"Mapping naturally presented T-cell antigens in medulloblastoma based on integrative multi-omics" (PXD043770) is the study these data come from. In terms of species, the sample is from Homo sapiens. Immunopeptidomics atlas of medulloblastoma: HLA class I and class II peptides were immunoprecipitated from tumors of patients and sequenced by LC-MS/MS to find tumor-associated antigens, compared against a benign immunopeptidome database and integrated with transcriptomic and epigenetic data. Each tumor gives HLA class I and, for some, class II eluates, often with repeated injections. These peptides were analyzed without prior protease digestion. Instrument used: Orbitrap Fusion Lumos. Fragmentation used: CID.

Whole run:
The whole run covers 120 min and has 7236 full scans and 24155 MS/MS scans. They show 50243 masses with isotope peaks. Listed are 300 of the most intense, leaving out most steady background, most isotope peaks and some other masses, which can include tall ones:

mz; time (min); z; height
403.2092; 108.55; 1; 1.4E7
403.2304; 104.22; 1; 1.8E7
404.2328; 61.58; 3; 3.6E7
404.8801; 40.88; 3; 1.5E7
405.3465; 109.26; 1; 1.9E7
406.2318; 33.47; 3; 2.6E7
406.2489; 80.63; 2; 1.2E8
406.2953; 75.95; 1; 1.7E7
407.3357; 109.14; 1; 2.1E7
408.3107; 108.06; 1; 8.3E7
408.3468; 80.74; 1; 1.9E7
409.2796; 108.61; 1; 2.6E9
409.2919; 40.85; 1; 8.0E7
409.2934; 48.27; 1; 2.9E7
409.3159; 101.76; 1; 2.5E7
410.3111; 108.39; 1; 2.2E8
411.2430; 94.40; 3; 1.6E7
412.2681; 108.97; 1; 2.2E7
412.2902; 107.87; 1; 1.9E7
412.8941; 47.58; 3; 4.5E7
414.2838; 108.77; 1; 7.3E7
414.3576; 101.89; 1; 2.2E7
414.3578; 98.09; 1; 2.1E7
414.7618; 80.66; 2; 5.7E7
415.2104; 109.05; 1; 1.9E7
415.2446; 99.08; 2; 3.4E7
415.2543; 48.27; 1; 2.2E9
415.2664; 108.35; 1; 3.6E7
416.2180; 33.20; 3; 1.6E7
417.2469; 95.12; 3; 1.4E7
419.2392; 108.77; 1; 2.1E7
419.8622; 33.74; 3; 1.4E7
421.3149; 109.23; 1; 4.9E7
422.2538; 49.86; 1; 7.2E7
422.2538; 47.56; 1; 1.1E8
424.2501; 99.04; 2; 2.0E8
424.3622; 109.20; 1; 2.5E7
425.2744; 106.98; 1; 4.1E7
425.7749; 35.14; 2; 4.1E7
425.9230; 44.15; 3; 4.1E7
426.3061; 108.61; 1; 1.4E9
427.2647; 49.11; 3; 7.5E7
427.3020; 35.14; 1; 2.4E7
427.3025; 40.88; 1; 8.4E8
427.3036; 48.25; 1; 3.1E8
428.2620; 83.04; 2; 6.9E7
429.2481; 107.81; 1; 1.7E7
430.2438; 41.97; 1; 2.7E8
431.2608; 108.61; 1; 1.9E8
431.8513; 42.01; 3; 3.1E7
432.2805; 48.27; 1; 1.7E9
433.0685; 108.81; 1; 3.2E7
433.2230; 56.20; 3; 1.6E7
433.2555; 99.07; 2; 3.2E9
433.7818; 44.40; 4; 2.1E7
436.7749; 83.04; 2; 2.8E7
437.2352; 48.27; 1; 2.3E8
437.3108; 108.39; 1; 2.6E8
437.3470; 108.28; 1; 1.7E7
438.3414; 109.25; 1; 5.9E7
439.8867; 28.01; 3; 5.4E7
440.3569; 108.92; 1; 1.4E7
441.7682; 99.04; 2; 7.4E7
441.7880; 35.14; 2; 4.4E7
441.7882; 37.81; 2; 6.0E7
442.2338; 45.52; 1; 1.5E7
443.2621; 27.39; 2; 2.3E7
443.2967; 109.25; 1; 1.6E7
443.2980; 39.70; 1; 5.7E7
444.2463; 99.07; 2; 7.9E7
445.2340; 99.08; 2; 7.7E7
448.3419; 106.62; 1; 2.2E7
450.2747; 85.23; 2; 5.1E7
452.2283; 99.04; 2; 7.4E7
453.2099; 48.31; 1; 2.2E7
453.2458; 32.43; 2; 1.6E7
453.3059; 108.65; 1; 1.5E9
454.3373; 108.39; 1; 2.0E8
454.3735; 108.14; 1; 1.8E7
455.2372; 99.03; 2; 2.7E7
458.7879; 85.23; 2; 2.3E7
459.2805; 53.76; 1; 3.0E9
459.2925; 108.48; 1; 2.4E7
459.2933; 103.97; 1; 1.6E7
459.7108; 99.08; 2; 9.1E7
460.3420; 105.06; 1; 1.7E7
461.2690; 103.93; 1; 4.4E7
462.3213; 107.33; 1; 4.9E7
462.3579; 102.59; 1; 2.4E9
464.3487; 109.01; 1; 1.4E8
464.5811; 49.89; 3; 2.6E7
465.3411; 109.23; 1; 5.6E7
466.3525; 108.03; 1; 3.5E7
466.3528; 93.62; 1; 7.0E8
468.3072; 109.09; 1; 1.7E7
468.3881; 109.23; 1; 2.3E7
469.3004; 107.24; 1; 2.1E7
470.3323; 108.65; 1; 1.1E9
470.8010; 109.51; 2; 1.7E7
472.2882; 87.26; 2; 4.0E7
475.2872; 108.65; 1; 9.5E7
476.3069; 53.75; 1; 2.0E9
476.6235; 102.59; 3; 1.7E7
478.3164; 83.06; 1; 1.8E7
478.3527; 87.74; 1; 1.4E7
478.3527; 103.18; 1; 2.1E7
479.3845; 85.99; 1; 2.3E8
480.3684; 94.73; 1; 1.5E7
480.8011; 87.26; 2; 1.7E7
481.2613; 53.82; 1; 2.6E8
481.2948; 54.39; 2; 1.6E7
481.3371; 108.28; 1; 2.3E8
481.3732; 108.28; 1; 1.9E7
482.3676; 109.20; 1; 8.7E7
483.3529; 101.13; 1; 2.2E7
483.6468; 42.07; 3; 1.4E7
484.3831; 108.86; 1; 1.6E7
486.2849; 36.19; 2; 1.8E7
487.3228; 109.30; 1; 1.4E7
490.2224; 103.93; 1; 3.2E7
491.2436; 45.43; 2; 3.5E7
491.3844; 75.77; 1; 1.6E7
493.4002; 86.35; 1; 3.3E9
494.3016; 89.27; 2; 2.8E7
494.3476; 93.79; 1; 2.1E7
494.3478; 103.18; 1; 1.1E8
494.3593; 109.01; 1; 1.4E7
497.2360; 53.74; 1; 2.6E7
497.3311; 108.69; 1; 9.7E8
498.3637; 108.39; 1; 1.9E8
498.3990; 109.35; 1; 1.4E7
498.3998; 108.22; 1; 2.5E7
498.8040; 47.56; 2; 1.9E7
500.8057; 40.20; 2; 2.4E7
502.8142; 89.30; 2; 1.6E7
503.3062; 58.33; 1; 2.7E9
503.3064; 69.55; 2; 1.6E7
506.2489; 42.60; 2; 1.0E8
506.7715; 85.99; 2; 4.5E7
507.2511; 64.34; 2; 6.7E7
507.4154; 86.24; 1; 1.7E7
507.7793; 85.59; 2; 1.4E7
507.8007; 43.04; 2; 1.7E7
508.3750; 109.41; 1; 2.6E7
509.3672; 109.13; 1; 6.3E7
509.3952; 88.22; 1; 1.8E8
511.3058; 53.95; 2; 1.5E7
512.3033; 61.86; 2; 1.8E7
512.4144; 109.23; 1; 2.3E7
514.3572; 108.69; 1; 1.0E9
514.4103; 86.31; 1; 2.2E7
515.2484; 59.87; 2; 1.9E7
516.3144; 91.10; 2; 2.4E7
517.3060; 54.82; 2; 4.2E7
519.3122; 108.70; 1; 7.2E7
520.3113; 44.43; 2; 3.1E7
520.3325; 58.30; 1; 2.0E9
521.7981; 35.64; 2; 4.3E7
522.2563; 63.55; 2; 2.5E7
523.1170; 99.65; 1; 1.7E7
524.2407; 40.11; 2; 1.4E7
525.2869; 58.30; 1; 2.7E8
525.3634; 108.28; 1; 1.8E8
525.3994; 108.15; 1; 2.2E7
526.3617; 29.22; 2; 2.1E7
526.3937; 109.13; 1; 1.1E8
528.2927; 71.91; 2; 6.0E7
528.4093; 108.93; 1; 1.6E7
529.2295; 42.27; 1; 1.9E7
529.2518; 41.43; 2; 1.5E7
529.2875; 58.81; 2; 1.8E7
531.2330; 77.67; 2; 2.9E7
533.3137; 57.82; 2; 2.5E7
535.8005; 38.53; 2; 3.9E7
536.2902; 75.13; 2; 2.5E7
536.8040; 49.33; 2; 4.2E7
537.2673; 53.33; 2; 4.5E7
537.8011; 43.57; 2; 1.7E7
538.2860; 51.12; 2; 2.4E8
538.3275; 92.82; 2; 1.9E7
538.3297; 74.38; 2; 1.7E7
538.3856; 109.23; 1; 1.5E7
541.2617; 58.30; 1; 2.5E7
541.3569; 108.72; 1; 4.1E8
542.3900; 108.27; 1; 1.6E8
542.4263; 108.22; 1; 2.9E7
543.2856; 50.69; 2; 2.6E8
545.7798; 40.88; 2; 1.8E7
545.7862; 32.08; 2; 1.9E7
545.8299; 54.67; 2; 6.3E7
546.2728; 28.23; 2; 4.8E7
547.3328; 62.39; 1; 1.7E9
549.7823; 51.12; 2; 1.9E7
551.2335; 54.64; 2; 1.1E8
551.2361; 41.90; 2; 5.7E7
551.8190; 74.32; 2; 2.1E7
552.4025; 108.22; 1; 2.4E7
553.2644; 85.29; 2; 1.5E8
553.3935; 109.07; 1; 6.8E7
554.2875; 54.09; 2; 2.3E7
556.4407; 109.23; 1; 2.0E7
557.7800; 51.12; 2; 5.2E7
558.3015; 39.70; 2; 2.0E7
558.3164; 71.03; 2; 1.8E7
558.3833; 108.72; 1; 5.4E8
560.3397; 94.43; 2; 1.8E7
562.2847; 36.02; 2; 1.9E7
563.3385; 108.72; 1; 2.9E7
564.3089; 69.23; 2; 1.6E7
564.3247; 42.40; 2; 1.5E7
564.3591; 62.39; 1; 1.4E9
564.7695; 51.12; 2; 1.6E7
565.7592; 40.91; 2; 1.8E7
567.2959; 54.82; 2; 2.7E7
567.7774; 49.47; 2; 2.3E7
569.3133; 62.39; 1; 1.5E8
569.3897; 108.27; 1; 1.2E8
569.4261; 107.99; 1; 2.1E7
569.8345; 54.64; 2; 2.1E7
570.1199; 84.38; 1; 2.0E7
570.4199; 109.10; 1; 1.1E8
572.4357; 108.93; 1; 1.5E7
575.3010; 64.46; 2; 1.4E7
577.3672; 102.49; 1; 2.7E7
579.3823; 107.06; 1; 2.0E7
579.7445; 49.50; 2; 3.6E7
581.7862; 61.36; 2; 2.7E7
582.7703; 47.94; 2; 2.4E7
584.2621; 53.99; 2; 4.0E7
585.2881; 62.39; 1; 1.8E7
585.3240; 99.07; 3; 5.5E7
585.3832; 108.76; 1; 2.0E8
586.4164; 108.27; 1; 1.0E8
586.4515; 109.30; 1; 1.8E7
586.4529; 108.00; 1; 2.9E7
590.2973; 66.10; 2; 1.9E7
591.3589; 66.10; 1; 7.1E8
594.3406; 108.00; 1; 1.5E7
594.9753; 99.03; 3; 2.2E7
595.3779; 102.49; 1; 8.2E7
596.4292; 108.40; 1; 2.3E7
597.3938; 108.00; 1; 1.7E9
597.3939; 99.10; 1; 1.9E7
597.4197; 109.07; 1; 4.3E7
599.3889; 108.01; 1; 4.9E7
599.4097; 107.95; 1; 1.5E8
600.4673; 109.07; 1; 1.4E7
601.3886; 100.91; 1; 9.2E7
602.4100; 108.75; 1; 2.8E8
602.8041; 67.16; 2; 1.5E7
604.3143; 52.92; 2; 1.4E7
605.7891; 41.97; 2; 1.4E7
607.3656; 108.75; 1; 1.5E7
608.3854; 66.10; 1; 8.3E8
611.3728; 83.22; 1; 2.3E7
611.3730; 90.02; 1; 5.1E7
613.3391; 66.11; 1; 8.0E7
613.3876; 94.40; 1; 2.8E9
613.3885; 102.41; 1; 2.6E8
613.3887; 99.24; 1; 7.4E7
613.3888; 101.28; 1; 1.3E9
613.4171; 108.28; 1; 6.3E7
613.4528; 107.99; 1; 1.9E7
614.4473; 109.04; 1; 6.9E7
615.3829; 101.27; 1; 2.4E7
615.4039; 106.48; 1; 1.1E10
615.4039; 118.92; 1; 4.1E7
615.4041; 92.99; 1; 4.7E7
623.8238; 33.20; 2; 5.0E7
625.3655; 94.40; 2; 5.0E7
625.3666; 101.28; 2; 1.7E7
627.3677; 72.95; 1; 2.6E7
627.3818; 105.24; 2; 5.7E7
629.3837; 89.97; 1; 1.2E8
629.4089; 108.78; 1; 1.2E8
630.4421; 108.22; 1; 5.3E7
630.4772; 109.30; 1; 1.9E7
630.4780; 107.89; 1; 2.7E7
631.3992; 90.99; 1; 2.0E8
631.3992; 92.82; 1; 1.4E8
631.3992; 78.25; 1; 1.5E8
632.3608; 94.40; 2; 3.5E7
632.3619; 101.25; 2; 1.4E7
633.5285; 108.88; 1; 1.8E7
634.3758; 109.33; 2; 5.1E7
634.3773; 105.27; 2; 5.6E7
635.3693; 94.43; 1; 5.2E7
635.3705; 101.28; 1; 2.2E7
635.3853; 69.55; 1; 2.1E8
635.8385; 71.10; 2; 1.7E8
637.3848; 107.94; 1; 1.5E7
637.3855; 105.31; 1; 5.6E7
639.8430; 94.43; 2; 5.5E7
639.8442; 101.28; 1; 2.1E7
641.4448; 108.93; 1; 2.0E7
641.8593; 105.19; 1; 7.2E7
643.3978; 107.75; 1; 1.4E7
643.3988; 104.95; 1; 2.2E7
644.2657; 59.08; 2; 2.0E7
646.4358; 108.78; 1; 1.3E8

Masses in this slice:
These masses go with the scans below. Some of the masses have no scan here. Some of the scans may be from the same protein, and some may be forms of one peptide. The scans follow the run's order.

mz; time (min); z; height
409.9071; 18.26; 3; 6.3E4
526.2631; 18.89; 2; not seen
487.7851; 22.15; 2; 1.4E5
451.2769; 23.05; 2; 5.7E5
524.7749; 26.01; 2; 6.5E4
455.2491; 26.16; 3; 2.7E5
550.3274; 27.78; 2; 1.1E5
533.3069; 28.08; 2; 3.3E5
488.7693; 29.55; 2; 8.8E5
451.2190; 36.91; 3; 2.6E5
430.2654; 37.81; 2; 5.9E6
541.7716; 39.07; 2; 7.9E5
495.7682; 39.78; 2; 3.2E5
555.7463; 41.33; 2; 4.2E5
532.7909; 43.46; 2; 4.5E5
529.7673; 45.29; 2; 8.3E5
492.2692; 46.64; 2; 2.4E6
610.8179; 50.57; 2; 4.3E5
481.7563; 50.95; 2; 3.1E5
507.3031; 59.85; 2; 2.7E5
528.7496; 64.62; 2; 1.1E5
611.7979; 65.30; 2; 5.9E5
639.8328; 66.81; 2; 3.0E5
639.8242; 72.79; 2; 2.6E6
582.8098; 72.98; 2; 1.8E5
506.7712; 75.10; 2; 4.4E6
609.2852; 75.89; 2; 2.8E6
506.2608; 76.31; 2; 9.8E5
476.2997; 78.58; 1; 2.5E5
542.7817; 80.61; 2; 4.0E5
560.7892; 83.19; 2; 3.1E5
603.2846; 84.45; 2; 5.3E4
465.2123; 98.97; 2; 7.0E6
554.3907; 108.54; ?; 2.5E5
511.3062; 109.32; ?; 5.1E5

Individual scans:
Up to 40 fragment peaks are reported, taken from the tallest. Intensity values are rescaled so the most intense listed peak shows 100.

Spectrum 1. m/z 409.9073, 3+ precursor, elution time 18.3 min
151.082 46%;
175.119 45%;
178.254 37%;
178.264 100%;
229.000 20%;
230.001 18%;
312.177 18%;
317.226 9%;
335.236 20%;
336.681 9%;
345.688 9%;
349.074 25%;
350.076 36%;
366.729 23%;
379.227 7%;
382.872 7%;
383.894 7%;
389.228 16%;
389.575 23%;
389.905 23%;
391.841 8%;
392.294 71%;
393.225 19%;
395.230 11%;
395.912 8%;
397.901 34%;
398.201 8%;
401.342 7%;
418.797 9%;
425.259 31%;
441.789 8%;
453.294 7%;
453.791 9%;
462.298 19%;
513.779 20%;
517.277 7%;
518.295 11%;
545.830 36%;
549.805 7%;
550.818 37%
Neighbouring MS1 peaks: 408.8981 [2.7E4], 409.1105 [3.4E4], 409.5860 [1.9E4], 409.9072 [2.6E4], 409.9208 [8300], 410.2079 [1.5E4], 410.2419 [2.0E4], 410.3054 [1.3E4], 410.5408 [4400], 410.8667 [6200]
Assigned peaks: 175.119 (y1 +R) | 312.177 (y2 +H) | 425.259 (y3 +I) | 366.729 (y6^2 +PPI) | 545.830 (y9^2 +TRT) | 345.688 (b6^2) | 336.681 (b6-H2O^2) | 393.225 (b7-H2O^2) | 518.295 (b9-H2O^2)
Best candidate: HTRTPPIIHR (99%)

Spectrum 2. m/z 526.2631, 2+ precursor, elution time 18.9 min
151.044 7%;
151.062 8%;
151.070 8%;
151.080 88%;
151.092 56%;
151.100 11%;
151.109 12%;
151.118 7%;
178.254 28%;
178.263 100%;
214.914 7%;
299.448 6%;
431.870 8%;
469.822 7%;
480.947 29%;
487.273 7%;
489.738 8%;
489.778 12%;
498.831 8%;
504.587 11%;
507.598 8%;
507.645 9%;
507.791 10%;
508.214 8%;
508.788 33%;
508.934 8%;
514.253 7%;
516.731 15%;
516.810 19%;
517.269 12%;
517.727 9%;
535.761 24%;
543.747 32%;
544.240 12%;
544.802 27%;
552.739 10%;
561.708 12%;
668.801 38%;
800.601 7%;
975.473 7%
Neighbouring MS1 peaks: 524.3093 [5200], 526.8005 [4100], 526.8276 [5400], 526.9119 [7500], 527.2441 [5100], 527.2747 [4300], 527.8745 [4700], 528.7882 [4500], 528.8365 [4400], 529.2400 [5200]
Assigned peaks: -
Best candidate: no reliable match

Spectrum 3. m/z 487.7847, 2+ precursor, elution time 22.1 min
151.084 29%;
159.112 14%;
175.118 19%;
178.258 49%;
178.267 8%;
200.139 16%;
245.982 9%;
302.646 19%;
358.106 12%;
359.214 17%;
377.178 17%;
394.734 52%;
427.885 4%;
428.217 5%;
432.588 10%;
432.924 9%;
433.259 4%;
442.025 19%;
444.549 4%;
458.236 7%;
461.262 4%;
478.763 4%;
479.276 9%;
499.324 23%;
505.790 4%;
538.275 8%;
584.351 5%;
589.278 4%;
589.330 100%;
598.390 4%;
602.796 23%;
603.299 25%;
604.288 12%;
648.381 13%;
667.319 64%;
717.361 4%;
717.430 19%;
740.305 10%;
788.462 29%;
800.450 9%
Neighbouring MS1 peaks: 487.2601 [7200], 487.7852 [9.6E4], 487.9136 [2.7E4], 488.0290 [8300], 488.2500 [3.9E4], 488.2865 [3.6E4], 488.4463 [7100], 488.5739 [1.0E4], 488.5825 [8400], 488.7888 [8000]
Assigned peaks: 175.118 (y1 +R) | 377.178 (y3 +SD) | 589.330 (y5 +IV) | 717.430 (y6 +K) | 359.214 (y6^2) | 788.462 (y7 +A) | 394.734 (y7^2) | 499.324 (b5) | 598.390 (b6 +V) | 800.450 (b8 +SD) | 458.236 (y4-H2O) | 159.112 (a2) | 479.276 (precursor-NH3^2) | 200.139 (internal AK)
Best candidate: SVAKIVSDR (99%)

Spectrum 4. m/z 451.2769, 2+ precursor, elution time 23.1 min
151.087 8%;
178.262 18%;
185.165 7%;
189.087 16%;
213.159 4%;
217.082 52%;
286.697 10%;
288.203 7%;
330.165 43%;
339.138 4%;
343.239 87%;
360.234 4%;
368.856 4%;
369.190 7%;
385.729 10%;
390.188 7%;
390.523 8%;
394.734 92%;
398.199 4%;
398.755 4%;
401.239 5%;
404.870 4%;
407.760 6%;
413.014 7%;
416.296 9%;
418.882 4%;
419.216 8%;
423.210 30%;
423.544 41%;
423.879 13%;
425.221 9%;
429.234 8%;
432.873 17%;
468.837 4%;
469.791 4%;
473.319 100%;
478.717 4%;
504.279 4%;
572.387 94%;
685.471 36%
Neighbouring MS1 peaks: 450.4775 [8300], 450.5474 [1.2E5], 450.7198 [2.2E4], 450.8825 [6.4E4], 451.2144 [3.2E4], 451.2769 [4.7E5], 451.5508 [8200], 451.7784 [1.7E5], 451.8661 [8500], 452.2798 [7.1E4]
Assigned peaks: 288.203 (y2 +RI) | 416.296 (y3 +K) | 473.319 (y4 +G) | 572.387 (y5 +V) | 286.697 (y5^2) | 685.471 (y6 +I) | 343.239 (y6^2) | 407.760 (y7^2 +E) | 217.082 (b2 +SE) | 330.165 (b3 +I) | 429.234 (b4 +V) | 385.729 (b7^2 +GKR) | 398.755 (y7-H2O^2) | 189.087 (a2) | 401.239 (a4) | 185.165 (internal IV-CO) | 213.159 (internal IV)
Best candidate: SEIVGKRI (98%)

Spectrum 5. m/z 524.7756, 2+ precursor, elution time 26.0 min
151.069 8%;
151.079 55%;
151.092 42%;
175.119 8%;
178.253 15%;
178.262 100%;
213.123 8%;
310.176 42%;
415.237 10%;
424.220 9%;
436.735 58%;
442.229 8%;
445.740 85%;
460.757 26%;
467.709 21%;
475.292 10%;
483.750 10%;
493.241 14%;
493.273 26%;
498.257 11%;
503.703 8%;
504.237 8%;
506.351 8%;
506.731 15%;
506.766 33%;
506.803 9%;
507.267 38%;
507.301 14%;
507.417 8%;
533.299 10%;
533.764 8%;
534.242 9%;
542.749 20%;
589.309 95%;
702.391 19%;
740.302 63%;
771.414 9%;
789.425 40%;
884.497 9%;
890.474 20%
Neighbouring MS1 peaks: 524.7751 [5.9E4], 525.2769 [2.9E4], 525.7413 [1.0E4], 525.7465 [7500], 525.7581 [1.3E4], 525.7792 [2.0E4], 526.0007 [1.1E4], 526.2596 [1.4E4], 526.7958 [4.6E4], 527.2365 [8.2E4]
Assigned peaks: 589.309 (y5) | 702.391 (y6 +L) | 789.425 (y7 +S) | 890.474 (y8 +T) | 445.740 (y8^2) | 771.414 (y7-H2O) | 436.735 (y8-H2O^2) | 442.229 (b5-H2O)
Best candidate: SATSLGHFTK (90%)

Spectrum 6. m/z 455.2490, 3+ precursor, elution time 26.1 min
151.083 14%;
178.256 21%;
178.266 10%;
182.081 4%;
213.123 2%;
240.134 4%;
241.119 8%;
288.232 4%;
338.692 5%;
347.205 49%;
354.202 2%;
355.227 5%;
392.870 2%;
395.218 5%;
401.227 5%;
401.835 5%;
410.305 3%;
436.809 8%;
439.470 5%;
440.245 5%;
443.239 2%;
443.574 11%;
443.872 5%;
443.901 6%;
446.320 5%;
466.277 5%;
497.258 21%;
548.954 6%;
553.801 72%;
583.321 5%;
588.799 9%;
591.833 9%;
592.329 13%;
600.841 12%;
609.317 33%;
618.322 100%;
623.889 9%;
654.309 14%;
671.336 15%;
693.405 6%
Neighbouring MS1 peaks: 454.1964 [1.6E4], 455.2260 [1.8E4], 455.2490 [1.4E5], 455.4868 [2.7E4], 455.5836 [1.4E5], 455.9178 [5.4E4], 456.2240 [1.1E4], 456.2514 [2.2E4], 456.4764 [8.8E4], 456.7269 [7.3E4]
Assigned peaks: 182.081 (y1 +Y) | 466.277 (y3 +RK) | 693.405 (y5 +NI) | 347.205 (y5^2) | 497.258 (y9^2) | 553.801 (y10^2 +L) | 618.322 (y11^2 +E) | 671.336 (b7) | 591.833 (b11^2) | 338.692 (y5-NH3^2) | 609.317 (y11-H2O^2) | 240.134 (b2-H2O) | 241.119 (b2-NH3) | 354.202 (b3-NH3) | 654.309 (b7-NH3) | 583.321 (b11-NH3^2)
Best candidate: KELGGADNIRKY (99%)

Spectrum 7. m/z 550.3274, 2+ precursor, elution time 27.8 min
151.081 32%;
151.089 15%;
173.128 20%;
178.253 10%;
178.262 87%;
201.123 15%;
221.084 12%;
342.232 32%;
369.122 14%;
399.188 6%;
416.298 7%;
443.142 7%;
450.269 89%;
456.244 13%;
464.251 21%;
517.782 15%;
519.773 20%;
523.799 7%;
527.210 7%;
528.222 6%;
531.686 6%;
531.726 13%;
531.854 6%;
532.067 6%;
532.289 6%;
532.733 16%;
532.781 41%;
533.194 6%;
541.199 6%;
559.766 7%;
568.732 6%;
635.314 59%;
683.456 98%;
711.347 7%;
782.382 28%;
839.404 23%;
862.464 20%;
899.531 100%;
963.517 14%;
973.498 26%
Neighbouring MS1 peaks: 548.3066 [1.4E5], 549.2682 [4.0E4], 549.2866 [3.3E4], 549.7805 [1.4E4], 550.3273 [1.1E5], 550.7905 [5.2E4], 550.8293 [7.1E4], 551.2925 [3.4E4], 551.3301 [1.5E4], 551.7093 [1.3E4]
Assigned peaks: 416.298 (y3 +IKR) | 683.456 (y6 +PAV) | 342.232 (y6^2) | 899.531 (y8 +SE) | 450.269 (y8^2) | 201.123 (b2 +TV) | 399.188 (b4-H2O) | 173.128 (a2)
Best candidate: TVSEPAVIKR (90%)

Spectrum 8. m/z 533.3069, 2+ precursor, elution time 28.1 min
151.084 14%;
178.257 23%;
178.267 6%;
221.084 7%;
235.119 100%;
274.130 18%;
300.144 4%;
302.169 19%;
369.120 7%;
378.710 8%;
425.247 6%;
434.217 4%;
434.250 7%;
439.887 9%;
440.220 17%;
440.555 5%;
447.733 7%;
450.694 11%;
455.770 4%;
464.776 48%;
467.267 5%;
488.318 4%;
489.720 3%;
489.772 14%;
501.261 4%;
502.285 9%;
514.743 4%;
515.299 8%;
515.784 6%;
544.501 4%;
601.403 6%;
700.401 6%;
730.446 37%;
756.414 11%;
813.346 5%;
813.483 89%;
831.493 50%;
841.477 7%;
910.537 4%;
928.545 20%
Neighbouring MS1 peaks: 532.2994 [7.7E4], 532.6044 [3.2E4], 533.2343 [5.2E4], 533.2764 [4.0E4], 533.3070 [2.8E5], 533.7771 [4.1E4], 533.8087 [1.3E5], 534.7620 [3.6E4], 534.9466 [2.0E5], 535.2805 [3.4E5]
Assigned peaks: 488.318 (y4) | 601.403 (y5 +I) | 730.446 (y6 +E) | 831.493 (y7 +T) | 928.545 (y8 +P) | 464.776 (y8^2) | 235.119 (b2 +HP) | 813.483 (y7-H2O) | 910.537 (y8-H2O) | 455.770 (y8-H2O^2)
Best candidate: HPTEIIVTR (99%)

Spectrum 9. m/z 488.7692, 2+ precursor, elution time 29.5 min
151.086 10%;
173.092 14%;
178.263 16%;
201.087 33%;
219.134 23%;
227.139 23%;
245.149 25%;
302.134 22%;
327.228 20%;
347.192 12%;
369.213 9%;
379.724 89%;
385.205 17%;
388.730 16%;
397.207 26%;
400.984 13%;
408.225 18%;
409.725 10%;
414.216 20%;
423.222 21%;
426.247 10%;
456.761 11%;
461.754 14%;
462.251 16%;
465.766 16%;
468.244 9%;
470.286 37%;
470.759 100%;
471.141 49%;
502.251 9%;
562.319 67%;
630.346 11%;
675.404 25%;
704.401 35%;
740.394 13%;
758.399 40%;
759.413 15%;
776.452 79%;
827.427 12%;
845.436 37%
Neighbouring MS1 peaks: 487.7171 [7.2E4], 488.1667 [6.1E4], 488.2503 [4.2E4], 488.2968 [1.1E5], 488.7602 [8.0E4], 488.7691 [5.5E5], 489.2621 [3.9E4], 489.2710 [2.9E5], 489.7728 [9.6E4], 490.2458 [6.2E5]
Assigned peaks: 219.134 (y2 +SI) | 347.192 (y3 +Q) | 562.319 (y5 +SK) | 675.404 (y6 +L) | 776.452 (y7 +T) | 388.730 (y7^2) | 201.087 (b2 +AE) | 302.134 (b3 +T) | 502.251 (b5 +LS) | 630.346 (b6 +K) | 758.399 (b7 +Q) | 845.436 (b8 +S) | 423.222 (b8^2) | 379.724 (y7-H2O^2) | 397.207 (b4-H2O) | 740.394 (b7-H2O) | 827.427 (b8-H2O) | 414.216 (b8-H2O^2) | 173.092 (a2)
Best candidate: AETLSKQSI (99%)

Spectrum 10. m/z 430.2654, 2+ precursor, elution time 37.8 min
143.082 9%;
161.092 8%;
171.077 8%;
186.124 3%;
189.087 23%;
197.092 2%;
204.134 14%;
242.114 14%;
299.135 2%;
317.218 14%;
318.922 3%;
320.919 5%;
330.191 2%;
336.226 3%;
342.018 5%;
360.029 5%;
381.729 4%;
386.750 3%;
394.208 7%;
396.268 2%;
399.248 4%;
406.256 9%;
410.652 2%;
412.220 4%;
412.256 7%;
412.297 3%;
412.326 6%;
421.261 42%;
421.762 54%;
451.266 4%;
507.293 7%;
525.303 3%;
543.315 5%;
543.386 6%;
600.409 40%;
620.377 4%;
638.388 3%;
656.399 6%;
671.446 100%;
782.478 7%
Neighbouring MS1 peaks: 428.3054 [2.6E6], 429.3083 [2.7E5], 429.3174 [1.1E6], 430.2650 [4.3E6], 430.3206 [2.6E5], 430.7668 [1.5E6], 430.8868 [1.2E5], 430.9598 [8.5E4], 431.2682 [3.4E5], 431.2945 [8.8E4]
Assigned peaks: 204.134 (y2 +GK) | 317.218 (y3 +I) | 543.386 (y5 +LI) | 600.409 (y6 +G) | 671.446 (y7 +A) | 336.226 (y7^2) | 386.750 (y8^2 +T) | 189.087 (b2 +ST) | 543.315 (b6) | 656.399 (b7 +I) | 186.124 (y2-H2O) | 171.077 (b2-H2O) | 242.114 (b3-H2O) | 299.135 (b4-H2O) | 412.220 (b5-H2O) | 525.303 (b6-H2O) | 638.388 (b7-H2O) | 161.092 (a2) | 421.261 (precursor-H2O^2)
Best candidate: STAGLIIGK (99%)

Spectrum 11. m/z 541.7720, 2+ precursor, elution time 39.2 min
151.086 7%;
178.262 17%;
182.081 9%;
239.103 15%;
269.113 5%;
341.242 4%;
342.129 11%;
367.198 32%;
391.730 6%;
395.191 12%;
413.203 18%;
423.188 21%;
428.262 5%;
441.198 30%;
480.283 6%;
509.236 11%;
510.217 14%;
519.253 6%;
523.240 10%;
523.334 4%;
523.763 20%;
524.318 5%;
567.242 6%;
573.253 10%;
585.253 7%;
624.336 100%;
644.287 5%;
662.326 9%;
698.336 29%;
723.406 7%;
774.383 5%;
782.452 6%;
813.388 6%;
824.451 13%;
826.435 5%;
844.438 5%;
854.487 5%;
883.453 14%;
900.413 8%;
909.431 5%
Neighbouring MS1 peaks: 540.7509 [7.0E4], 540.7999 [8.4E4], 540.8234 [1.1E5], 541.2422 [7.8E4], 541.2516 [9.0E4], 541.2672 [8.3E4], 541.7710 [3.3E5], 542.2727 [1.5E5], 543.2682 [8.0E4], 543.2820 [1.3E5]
Assigned peaks: 182.081 (y1 +Y) | 239.103 (y2 +G) | 367.198 (y3 +K) | 480.283 (y4 +L) | 624.336 (y6 +SG) | 723.406 (y7 +V) | 824.451 (y8 +T) | 844.438 (b8) | 342.129 (b3-H2O) | 441.198 (b4-H2O) | 585.253 (b6-H2O) | 698.336 (b7-H2O) | 826.435 (b8-H2O) | 883.453 (b9-H2O)
Best candidate: EETVSGLKGY (99%)

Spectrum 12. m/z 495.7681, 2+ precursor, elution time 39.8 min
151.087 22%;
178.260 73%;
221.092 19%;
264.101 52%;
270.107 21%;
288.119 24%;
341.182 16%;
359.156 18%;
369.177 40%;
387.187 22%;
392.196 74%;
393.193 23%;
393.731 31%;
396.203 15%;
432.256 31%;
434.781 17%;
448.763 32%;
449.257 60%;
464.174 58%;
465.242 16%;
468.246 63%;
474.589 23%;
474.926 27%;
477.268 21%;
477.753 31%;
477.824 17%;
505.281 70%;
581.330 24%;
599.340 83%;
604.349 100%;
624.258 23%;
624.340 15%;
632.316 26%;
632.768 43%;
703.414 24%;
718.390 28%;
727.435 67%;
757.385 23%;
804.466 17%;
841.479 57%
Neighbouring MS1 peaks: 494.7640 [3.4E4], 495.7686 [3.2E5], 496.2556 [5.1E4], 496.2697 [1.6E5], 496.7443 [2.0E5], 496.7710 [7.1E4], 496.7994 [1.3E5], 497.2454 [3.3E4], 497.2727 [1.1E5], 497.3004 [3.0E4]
Assigned peaks: 264.101 (y2 +NM) | 392.196 (y3 +K) | 505.281 (y4 +L) | 604.349 (y5 +V) | 703.414 (y6 +V) | 804.466 (y7 +T) | 288.119 (b3 +GET) | 387.187 (b4 +V) | 599.340 (b6 +VL) | 727.435 (b7 +K) | 841.479 (b8 +N) | 393.731 (y7-H2O^2) | 270.107 (b3-H2O) | 369.177 (b4-H2O) | 468.246 (b5-H2O) | 581.330 (b6-H2O)
Best candidate: GETVVLKNM (99%)

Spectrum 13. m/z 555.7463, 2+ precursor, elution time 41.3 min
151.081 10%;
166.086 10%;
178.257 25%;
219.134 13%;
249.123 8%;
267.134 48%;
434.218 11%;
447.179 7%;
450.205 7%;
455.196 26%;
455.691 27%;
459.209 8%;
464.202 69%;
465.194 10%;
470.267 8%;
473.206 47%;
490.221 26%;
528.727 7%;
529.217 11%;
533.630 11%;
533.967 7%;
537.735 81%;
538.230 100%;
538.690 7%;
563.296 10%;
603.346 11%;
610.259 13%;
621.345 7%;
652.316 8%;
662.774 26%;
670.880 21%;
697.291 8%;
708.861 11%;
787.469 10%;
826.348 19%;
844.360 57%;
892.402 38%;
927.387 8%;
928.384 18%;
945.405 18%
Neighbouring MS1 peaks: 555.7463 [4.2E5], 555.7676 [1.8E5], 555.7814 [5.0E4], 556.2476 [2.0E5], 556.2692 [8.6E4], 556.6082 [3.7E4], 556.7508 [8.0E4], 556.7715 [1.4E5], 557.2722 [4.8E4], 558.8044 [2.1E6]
Assigned peaks: 166.086 (y1 +F) | 267.134 (y2 +T) | 610.259 (b5) | 697.291 (b6 +S) | 844.360 (b7 +F) | 945.405 (b8 +T) | 473.206 (b8^2) | 249.123 (y2-H2O) | 826.348 (b7-H2O) | 928.384 (b8-NH3) | 464.202 (b8-H2O^2)
Best candidate: QEHSQSFTF (99%)

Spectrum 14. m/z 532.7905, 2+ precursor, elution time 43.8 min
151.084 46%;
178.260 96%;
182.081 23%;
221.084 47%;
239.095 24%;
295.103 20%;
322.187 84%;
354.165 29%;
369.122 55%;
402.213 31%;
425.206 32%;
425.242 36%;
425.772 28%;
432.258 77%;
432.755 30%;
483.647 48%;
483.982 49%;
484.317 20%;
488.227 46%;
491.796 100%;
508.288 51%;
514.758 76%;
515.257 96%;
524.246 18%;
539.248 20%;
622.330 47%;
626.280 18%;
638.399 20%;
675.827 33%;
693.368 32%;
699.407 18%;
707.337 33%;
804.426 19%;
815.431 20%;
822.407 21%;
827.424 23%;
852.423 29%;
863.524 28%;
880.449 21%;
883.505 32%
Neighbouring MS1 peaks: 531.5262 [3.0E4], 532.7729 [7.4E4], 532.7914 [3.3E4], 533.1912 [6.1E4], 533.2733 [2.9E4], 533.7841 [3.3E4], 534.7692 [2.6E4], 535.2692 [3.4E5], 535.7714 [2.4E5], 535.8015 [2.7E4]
Assigned peaks: 182.081 (y1 +Y) | 880.449 (y7) | 883.505 (b8)
Best candidate: LASDLQRVY (40%)

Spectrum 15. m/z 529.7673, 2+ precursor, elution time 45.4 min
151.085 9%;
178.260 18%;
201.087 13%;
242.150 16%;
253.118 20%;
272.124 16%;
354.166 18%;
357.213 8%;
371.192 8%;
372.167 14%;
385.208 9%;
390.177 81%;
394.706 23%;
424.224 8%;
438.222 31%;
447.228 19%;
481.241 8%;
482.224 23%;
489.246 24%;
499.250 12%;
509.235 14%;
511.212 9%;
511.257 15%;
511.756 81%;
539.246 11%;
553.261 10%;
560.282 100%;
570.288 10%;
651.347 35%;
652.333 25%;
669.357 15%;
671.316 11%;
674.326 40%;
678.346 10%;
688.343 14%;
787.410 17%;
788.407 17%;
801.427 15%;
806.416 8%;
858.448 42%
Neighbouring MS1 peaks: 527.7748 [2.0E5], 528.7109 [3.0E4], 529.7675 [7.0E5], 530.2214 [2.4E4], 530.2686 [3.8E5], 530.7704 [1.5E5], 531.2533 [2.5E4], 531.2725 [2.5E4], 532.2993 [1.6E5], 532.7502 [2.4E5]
Assigned peaks: 253.118 (y2 +SF) | 390.177 (y3 +H) | 489.246 (y4 +V) | 560.282 (y5 +A) | 674.326 (y6 +N) | 787.410 (y7 +L) | 858.448 (y8 +A) | 201.087 (b2 +AE) | 272.124 (b3 +A) | 385.208 (b4 +L) | 499.250 (b5 +N) | 570.288 (b6 +A) | 669.357 (b7 +V) | 806.416 (b8 +H) | 447.228 (b9^2 +S) | 372.167 (y3-H2O) | 481.241 (b5-H2O) | 482.224 (b5-NH3) | 553.261 (b6-NH3) | 651.347 (b7-H2O) | 652.333 (b7-NH3) | 788.407 (b8-H2O) | 394.706 (b8-H2O^2) | 438.222 (b9-H2O^2) | 357.213 (a4)
Best candidate: AEALNAVHSF (99%)

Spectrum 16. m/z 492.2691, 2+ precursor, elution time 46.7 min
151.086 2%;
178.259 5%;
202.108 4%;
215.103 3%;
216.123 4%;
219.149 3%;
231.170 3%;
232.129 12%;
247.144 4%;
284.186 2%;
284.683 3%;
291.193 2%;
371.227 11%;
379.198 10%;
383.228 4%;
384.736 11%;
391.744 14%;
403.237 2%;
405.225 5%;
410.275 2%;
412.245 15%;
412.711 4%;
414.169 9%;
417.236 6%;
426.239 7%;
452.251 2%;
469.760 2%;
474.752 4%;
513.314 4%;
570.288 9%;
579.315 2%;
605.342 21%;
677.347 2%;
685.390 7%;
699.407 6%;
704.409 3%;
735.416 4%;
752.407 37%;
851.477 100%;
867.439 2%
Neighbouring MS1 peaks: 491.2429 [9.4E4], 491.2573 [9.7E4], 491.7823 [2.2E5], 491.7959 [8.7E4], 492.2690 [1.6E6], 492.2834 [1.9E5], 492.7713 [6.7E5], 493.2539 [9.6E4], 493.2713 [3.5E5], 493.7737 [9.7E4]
Assigned peaks: 232.129 (y2 +VN) | 379.198 (y3 +F) | 579.315 (y5 +SL) | 735.416 (y6 +R) | 405.225 (b3 +FTR) | 605.342 (b5 +SL) | 752.407 (b6 +F) | 851.477 (b7 +V) | 426.239 (b7^2) | 215.103 (y2-NH3) | 417.236 (b7-H2O^2) | 219.149 (internal FV-CO) | 247.144 (internal FV)
Best candidate: FTRSLFVN (98%)

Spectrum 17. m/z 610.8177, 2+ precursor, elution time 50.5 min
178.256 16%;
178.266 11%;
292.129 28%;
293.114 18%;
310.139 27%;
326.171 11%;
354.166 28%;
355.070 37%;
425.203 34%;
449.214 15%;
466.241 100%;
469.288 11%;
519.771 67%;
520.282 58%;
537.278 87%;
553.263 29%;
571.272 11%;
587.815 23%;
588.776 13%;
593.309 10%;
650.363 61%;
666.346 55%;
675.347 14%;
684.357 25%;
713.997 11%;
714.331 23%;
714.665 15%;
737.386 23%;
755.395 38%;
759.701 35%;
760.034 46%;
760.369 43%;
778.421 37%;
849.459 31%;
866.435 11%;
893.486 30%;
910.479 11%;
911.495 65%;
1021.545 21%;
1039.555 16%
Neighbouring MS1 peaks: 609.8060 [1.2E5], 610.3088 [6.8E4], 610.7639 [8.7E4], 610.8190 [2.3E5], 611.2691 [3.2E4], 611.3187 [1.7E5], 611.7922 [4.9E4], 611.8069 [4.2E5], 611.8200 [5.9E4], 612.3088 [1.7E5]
Assigned peaks: 310.139 (y2 +QY) | 466.241 (y3 +R) | 537.278 (y4 +A) | 650.363 (y5 +L) | 778.421 (y6 +Q) | 849.459 (y7 +A) | 571.272 (b5) | 684.357 (b6 +L) | 755.395 (b7 +A) | 911.495 (b8 +R) | 1039.555 (b9 +Q) | 520.282 (b9^2) | 292.129 (y2-H2O) | 293.114 (y2-NH3) | 449.214 (y3-NH3) | 354.166 (b3-H2O) | 425.203 (b4-H2O) | 553.263 (b5-H2O) | 666.346 (b6-H2O) | 737.386 (b7-H2O) | 893.486 (b8-H2O) | 1021.545 (b9-H2O) | 469.288 (internal QLAR)
Best candidate: EEIAQLARQY (99%)

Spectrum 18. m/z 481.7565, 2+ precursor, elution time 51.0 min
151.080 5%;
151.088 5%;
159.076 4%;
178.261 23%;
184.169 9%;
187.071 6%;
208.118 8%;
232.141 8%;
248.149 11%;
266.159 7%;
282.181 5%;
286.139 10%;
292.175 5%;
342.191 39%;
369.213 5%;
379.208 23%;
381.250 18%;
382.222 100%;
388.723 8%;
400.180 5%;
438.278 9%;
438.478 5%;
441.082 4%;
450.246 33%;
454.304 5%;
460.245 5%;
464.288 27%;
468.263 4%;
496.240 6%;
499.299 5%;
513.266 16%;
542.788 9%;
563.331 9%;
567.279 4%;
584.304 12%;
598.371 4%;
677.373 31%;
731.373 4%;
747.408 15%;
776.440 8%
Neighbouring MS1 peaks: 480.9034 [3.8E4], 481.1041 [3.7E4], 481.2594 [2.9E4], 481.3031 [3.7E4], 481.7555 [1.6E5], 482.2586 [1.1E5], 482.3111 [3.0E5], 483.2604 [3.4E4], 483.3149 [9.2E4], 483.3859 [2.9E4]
Assigned peaks: 232.141 (y2 +GR) | 379.208 (y3 +F) | 450.246 (y4 +A) | 563.331 (y5 +L) | 677.373 (y6 +N) | 776.440 (y7 +V) | 388.723 (y7^2) | 187.071 (b2 +DA) | 286.139 (b3 +V) | 400.180 (b4 +N) | 513.266 (b5 +L) | 584.304 (b6 +A) | 731.373 (b7 +F) | 496.240 (b5-NH3) | 567.279 (b6-NH3) | 159.076 (a2)
Best candidate: DAVNLAFGR (99%)

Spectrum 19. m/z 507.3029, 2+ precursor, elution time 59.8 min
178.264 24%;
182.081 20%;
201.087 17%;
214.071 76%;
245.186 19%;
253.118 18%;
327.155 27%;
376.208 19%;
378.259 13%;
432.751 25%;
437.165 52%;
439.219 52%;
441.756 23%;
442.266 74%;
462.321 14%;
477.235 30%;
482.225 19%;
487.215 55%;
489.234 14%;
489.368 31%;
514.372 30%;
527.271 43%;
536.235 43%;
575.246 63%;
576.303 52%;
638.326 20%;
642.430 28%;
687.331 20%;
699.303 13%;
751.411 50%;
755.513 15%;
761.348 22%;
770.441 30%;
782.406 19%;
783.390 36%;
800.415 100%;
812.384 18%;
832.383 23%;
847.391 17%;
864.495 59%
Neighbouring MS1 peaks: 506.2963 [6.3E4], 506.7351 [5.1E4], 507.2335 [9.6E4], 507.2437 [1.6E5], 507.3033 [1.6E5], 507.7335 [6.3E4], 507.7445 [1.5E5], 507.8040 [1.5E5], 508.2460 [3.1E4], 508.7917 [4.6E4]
Assigned peaks: 245.186 (y2 +LI) | 514.372 (y4 +RI) | 642.430 (y6 +GA) | 755.513 (y7 +L) | 378.259 (y7^2) | 441.756 (b8^2) | 482.225 (b5-H2O) | 638.326 (b6-H2O) | 751.411 (b7-H2O) | 376.208 (b7-H2O^2) | 864.495 (b8-H2O) | 432.751 (b8-H2O^2)
Best candidate: EELGARILI (99%)
Likely also present: SEPNFSVAY (2+, m/z 507.23): 182.081 (y1) | 253.118 (y2) | 439.219 (y4) | 575.246 (b5) | 761.348 (b7) | 832.383 (b8)

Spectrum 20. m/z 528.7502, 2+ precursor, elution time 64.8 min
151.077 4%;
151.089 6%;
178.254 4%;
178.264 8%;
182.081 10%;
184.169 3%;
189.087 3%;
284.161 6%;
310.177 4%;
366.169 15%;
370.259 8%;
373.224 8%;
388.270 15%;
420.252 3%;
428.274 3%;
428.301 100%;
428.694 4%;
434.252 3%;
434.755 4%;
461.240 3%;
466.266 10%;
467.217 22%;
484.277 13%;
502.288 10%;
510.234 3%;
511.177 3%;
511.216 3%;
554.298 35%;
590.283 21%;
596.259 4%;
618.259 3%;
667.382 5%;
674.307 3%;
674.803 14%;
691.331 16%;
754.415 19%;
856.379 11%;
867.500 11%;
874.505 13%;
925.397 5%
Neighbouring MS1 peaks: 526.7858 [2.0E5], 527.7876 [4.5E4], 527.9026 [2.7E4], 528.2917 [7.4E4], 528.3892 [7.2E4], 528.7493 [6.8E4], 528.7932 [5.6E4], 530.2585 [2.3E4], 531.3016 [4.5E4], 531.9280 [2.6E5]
Assigned peaks: 366.169 (y3 +SM(ox)L) | 467.217 (y4 +T) | 596.259 (y5 +E) | 461.240 (b4) | 590.283 (b5 +E) | 691.331 (b6 +T) | 925.397 (b8 +SM(ox))
Best candidate: AEIFETSM(ox)L (99%)
Likely also present: STISLPFKY (2+, m/z 528.29): 182.081 (y1) | 189.087 (b2) | 310.177 (y2) | 502.288 (b5) | 554.298 (y4) | 667.382 (y5) | 754.415 (y6) | 867.500 (y7) | 874.505 (b8)

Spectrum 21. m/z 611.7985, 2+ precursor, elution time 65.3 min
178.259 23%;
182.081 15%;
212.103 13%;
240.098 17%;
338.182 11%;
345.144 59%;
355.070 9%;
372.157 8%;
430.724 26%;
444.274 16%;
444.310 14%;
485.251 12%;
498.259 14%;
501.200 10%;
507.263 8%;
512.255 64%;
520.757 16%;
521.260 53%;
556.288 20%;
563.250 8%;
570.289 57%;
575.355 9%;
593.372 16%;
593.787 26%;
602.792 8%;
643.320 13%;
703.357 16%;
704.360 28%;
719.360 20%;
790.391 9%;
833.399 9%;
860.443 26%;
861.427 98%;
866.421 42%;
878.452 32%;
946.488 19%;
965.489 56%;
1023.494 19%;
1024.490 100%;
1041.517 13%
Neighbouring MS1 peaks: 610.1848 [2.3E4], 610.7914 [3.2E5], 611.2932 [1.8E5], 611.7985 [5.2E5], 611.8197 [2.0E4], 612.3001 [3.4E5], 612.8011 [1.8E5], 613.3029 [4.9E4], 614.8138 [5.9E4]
Assigned peaks: 182.081 (y1 +Y) | 345.144 (y2 +Y) | 563.250 (y4 +FA) | 866.421 (y6 +FR) | 965.489 (y7 +V) | 878.452 (b7) | 1041.517 (b8 +Y) | 521.260 (b8^2) | 240.098 (b2-H2O) | 643.320 (b5-NH3) | 790.391 (b6-NH3) | 860.443 (b7-H2O) | 861.427 (b7-NH3) | 430.724 (b7-H2O^2) | 1024.490 (b8-NH3) | 512.255 (b8-H2O^2) | 602.792 (precursor-H2O^2)
Best candidate: QEVFRFAYY (99%)

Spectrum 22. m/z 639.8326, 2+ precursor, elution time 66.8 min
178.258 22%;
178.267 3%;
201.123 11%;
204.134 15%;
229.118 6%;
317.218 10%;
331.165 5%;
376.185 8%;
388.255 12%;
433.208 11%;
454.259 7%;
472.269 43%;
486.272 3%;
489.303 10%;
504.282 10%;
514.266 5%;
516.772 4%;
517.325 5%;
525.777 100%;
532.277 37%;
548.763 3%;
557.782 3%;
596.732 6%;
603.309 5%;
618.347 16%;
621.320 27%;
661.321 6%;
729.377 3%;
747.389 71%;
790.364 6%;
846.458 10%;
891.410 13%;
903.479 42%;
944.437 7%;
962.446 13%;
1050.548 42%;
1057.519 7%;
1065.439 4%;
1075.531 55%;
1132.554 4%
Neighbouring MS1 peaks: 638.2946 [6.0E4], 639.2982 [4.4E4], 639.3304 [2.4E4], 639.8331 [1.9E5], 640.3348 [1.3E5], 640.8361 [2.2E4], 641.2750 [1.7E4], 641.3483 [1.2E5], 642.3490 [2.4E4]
Assigned peaks: 204.134 (y2 +GK) | 317.218 (y3 +I) | 388.255 (y4 +A) | 489.303 (y5 +T) | 618.347 (y6 +E) | 747.389 (y7 +E) | 846.458 (y8 +V) | 903.479 (y9 +G) | 1050.548 (y10 +F) | 525.777 (y10^2) | 229.118 (b2 +DI) | 376.185 (b3 +F) | 433.208 (b4 +G) | 532.277 (b5 +V) | 661.321 (b6 +E) | 790.364 (b7 +E) | 891.410 (b8 +T) | 962.446 (b9 +A) | 1075.531 (b10 +I) | 1132.554 (b11 +G) | 729.377 (y7-H2O) | 516.772 (y10-H2O^2) | 514.266 (b5-H2O) | 944.437 (b9-H2O) | 1057.519 (b10-H2O) | 201.123 (a2) | 504.282 (a5)
Best candidate: DIFGVEETAIGK (99%)

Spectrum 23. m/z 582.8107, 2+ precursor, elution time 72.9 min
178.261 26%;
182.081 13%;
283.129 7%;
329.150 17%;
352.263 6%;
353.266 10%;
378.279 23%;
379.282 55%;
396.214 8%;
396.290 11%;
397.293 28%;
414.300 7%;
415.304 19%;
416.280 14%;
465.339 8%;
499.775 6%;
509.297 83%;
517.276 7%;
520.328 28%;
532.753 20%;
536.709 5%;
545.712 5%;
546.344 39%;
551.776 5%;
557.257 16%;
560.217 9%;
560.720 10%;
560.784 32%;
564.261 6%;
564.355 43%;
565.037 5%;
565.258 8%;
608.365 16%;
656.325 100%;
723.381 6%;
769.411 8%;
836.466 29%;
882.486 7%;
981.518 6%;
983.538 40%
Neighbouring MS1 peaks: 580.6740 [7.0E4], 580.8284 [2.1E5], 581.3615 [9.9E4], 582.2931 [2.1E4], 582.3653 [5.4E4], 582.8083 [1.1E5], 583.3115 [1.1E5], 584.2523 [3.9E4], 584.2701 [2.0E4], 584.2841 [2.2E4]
Assigned peaks: 182.081 (y1 +Y) | 283.129 (y2 +T) | 396.214 (y3 +I) | 509.297 (y4 +I) | 608.365 (y5 +V) | 329.150 (b3 +AEQ) | 557.257 (b5 +DI) | 656.325 (b6 +V) | 769.411 (b7 +I) | 882.486 (b8 +I) | 983.538 (b9 +T)
Best candidate: AEQDIVIITY (99%)

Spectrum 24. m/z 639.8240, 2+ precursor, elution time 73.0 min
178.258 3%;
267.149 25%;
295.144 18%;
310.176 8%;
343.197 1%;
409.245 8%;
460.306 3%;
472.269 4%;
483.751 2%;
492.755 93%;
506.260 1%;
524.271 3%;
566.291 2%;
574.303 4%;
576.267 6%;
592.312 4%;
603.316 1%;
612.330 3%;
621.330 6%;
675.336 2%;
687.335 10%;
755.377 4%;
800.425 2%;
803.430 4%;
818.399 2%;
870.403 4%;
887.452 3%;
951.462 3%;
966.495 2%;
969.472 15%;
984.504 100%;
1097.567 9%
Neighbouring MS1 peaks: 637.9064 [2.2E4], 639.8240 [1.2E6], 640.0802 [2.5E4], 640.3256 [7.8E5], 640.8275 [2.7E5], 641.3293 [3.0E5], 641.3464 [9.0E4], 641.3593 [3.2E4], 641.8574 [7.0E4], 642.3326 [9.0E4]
Assigned peaks: 310.176 (y2 +KY) | 409.245 (y3 +V) | 524.271 (y4 +D) | 687.335 (y5 +Y) | 800.425 (y6 +I) | 887.452 (y7 +S) | 984.504 (y8 +P) | 492.755 (y8^2) | 566.291 (y9^2 +F) | 295.144 (b2 +FF) | 592.312 (b5 +PSI) | 755.377 (b6 +Y) | 870.403 (b7 +D) | 969.472 (b8 +V) | 1097.567 (b9 +K) | 506.260 (y4-H2O) | 966.495 (y8-H2O) | 483.751 (y8-H2O^2) | 574.303 (b5-H2O) | 951.462 (b8-H2O) | 267.149 (a2) | 343.197 (internal DVK) | 576.267 (internal PSIYD) | 675.336 (internal PSIYDV)
Best candidate: FFPSIYDVKY (99%)

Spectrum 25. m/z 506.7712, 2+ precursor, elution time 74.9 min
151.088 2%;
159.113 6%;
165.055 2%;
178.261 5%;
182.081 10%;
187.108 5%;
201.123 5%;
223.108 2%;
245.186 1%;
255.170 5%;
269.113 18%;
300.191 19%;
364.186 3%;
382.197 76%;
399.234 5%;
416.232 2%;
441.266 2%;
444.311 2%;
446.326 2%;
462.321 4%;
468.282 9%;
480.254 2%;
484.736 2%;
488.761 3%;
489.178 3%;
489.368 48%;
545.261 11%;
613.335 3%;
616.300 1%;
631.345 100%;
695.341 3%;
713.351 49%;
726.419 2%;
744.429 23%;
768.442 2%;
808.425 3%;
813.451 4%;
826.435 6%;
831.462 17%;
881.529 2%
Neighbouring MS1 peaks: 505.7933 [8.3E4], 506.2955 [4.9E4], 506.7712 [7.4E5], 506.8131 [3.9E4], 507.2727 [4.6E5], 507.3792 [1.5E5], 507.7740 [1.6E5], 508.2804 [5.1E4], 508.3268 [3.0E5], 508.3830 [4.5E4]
Assigned peaks: 182.081 (y1 +Y) | 269.113 (y2 +S) | 382.197 (y3 +L) | 545.261 (y4 +Y) | 616.300 (y5 +A) | 713.351 (y6 +P) | 826.435 (y7 +L) | 187.108 (b2 +SV) | 300.191 (b3 +L) | 468.282 (b5 +PA) | 631.345 (b6 +Y) | 744.429 (b7 +L) | 831.462 (b8 +S) | 364.186 (y3-H2O) | 695.341 (y6-H2O) | 808.425 (y7-H2O) | 613.335 (b6-H2O) | 726.419 (b7-H2O) | 813.451 (b8-H2O) | 159.113 (a2) | 201.123 (internal LS)
Best candidate: SVLPAYLSY (99%)

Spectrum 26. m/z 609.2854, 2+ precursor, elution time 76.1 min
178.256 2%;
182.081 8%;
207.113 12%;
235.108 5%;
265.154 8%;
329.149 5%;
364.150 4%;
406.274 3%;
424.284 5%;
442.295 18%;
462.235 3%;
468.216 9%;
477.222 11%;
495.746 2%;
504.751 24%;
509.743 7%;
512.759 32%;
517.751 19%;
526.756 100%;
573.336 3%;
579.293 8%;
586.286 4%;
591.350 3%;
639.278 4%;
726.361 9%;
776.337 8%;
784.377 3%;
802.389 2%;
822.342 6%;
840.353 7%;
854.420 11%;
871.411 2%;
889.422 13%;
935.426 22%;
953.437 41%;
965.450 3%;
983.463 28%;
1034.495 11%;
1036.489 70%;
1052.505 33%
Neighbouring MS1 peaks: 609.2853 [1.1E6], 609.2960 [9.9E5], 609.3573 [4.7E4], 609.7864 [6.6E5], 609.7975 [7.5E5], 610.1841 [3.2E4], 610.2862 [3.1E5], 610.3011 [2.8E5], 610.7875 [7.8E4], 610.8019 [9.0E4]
Assigned peaks: 182.081 (y1 +Y) | 329.149 (y2 +F) | 579.293 (y4 +HL) | 726.361 (y5 +F) | 854.420 (y6 +Q) | 983.463 (y7 +E) | 235.108 (b2 +SF) | 364.150 (b3 +E) | 639.278 (b5 +QF) | 776.337 (b6 +H) | 889.422 (b7 +L) | 1036.489 (b8 +F) | 965.450 (y7-H2O) | 871.411 (b7-H2O) | 509.743 (b8-H2O^2) | 207.113 (a2)
Best candidate: SFEQFHLFY (99%)

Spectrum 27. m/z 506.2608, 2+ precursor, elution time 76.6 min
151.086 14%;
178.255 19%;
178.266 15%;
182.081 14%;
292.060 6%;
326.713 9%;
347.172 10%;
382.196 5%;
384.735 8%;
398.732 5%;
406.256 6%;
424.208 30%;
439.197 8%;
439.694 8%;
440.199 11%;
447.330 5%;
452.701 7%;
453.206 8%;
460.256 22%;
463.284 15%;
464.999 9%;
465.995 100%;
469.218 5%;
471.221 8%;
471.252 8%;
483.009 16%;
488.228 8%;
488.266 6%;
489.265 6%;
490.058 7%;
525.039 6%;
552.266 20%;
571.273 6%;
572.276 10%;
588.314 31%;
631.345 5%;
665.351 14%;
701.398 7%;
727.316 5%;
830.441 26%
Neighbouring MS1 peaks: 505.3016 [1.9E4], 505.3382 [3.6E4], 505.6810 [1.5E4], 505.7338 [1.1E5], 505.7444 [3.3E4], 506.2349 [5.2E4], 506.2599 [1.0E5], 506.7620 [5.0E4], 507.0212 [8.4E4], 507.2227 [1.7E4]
Assigned peaks: 182.081 (y1 +Y) | 424.208 (y3 +LE) | 552.266 (y4 +Q) | 665.351 (y5 +L) | 347.172 (b4) | 460.256 (b5 +L) | 588.314 (b6 +Q) | 701.398 (b7 +L) | 830.441 (b8 +E)
Best candidate: GFAALQLEY (99%)

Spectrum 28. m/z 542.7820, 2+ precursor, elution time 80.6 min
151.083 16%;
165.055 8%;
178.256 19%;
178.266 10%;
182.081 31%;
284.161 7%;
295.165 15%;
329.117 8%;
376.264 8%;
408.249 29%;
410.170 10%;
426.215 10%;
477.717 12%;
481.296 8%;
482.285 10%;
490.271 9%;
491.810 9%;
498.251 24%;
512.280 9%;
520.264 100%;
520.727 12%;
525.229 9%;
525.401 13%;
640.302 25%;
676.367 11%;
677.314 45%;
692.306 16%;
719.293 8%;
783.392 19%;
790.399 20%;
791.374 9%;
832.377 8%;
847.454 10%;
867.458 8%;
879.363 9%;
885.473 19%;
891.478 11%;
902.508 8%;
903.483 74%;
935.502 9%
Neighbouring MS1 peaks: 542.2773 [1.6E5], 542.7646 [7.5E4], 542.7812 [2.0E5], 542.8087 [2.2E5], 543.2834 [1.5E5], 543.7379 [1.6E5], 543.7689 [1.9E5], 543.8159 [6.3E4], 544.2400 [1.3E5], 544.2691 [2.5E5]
Assigned peaks: 182.081 (y1 +Y) | 295.165 (y2 +L) | 408.249 (y3 +L) | 783.392 (y6 +PDY) | 677.314 (b6) | 790.399 (b7 +L) | 903.483 (b8 +L) | 284.161 (b3-H2O) | 885.473 (b8-H2O)
Best candidate: STLPDYLLY (99%)

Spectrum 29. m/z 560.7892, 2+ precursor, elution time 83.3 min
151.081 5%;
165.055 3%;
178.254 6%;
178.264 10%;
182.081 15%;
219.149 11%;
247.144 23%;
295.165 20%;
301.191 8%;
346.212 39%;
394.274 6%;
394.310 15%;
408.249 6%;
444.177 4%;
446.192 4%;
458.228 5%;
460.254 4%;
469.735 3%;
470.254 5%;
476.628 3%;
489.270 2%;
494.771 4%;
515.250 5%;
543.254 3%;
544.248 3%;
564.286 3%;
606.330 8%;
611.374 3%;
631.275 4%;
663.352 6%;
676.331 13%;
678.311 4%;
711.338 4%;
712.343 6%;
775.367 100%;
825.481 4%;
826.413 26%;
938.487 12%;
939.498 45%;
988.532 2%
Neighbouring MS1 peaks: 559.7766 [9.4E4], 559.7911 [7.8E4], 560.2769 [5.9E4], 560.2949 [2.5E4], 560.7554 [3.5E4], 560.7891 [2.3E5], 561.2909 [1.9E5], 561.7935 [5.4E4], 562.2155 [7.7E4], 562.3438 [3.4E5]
Assigned peaks: 182.081 (y1 +Y) | 295.165 (y2 +L) | 458.228 (y3 +Y) | 515.250 (y4 +G) | 678.311 (y5 +Y) | 775.367 (y6 +P) | 247.144 (b2 +VF) | 346.212 (b3 +V) | 606.330 (b5 +PY) | 663.352 (b6 +G) | 826.413 (b7 +Y) | 939.498 (b8 +L) | 219.149 (a2)
Best candidate: VFVPYGYLY (99%)

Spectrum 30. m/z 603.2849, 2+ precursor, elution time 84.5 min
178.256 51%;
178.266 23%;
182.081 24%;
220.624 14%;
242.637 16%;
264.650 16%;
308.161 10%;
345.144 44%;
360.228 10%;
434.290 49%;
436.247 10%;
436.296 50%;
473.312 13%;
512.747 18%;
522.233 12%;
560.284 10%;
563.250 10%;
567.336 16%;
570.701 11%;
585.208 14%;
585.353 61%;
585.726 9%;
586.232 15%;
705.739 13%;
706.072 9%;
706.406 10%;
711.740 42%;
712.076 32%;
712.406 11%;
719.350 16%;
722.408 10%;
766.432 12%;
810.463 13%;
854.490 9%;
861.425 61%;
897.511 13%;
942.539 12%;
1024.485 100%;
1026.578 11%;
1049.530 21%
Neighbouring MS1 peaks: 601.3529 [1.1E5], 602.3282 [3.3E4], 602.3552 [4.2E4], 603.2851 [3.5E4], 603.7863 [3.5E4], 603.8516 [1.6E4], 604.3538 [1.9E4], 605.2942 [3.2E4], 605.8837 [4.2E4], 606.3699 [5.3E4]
Against scan 21, this peptide measures about 17.03 Da lighter. The peaks in common include scan 21's y1, y2 and y4. Moved by the same mass, divided by the ion's charge: scan 21's b7 to 861.425, b8 to 1024.485, b8^2 to 512.747.
Assigned peaks: 182.081 (y1 +Y) | 345.144 (y2 +Y) | 563.250 (y4 +FA) | 719.350 (y5 +R) | 861.425 (b7) | 1024.485 (b8 +Y) | 512.747 (b8^2)
Best candidate: (pyro)-QEVFRFAYY (98%)

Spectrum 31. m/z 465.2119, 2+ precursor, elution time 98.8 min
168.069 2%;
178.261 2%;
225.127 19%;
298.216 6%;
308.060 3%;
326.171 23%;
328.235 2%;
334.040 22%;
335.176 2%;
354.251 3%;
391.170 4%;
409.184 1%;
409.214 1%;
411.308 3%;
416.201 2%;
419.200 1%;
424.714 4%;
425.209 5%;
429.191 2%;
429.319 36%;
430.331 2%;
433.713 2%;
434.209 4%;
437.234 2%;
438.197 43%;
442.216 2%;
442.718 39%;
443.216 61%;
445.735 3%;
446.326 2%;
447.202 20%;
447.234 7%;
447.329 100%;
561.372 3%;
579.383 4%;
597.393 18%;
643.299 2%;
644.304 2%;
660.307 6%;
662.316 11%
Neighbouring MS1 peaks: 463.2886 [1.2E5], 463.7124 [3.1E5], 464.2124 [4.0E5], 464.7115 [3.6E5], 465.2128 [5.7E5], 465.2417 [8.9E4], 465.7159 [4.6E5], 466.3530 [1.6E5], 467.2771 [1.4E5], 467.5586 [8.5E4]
Assigned peaks: -
Best candidate: no reliable match

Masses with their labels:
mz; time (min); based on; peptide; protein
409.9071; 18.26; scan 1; HTRTPPIIHR; WNK1 (or a close relative)
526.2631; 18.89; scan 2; unlabelled; -
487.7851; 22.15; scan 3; SVAKIVSDR; TSC2
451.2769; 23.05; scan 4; SEIVGKRI; RPS7
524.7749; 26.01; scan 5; SATSLGHFTK; WNK1
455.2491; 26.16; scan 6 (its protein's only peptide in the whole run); KELGGADNIRKY; ARL15 (rests on one peptide)
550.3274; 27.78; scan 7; TVSEPAVIKR; HBS1L
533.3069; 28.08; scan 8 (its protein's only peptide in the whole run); HPTEIIVTR; HMCN1 (rests on one peptide)
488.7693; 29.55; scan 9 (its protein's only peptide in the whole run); AETLSKQSI; CYBB (rests on one peptide)
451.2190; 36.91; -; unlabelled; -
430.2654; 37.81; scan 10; STAGLIIGK; NOVA2 (or a close relative)
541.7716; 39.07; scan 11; EETVSGLKGY; CPSF1
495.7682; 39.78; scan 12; GETVVLKNM; TNR
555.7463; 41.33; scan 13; QEHSQSFTF; RIC8A
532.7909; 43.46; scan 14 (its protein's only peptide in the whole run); LASDLQRVY (only a guess); NVL, if the peptide is right (rests on one peptide)
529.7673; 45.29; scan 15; AEALNAVHSF; NOVA2
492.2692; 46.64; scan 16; FTRSLFVN; SPTAN1
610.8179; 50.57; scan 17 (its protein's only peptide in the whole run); EEIAQLARQY; SIGMAR1 (rests on one peptide)
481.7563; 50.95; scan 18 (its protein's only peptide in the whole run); DAVNLAFGR; TEKT4 (rests on one peptide)
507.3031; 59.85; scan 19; EELGARILI; SF3A1
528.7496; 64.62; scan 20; AEIFETSM(ox)L; JAK1
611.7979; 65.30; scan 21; QEVFRFAYY; APH1A
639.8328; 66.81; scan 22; DIFGVEETAIGK; SF3A1
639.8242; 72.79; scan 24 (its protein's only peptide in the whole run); FFPSIYDVKY; CNOT8 (rests on one peptide)
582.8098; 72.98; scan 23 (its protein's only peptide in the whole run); AEQDIVIITY; SHPRH (rests on one peptide)
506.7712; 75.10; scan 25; SVLPAYLSY; CPSF1
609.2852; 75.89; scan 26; SFEQFHLFY; PLCG2
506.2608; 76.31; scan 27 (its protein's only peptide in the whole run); GFAALQLEY; OLA1 (rests on one peptide)
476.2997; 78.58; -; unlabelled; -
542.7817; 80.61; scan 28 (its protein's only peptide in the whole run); STLPDYLLY; AP4E1 (rests on one peptide)
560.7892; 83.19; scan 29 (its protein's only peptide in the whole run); VFVPYGYLY; FUT4 (rests on one peptide)
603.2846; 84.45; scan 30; (pyro)-QEVFRFAYY; APH1A
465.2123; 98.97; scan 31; unlabelled; -
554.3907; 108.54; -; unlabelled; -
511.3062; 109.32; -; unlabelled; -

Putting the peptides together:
- Scans 1 and 5: 2 peptides of Serine/threonine-protein kinase WNK1 (WNK1, Q9H4A3). These scans cover residues 339-348 and 2309-2318 of its 2382 residues. 1 of the peptides could also come from a close relative.
- Scans 10 and 15: 2 peptides of RNA-binding protein Nova-2 (NOVA2, Q9UNW9). These scans cover residues 89-98 and 140-148 of its 492 residues. 1 of the peptides could also come from a close relative.
- Scans 11 and 25: 2 peptides of Cleavage and polyadenylation specificity factor subunit 1 (CPSF1, Q10570). These scans cover residues 999-1007 and 1111-1120 of its 1443 residues.
- Scans 19 and 22: 2 peptides of Splicing factor 3A subunit 1 (SF3A1, Q15459). These scans cover residues 302-310 and 475-486 of its 793 residues.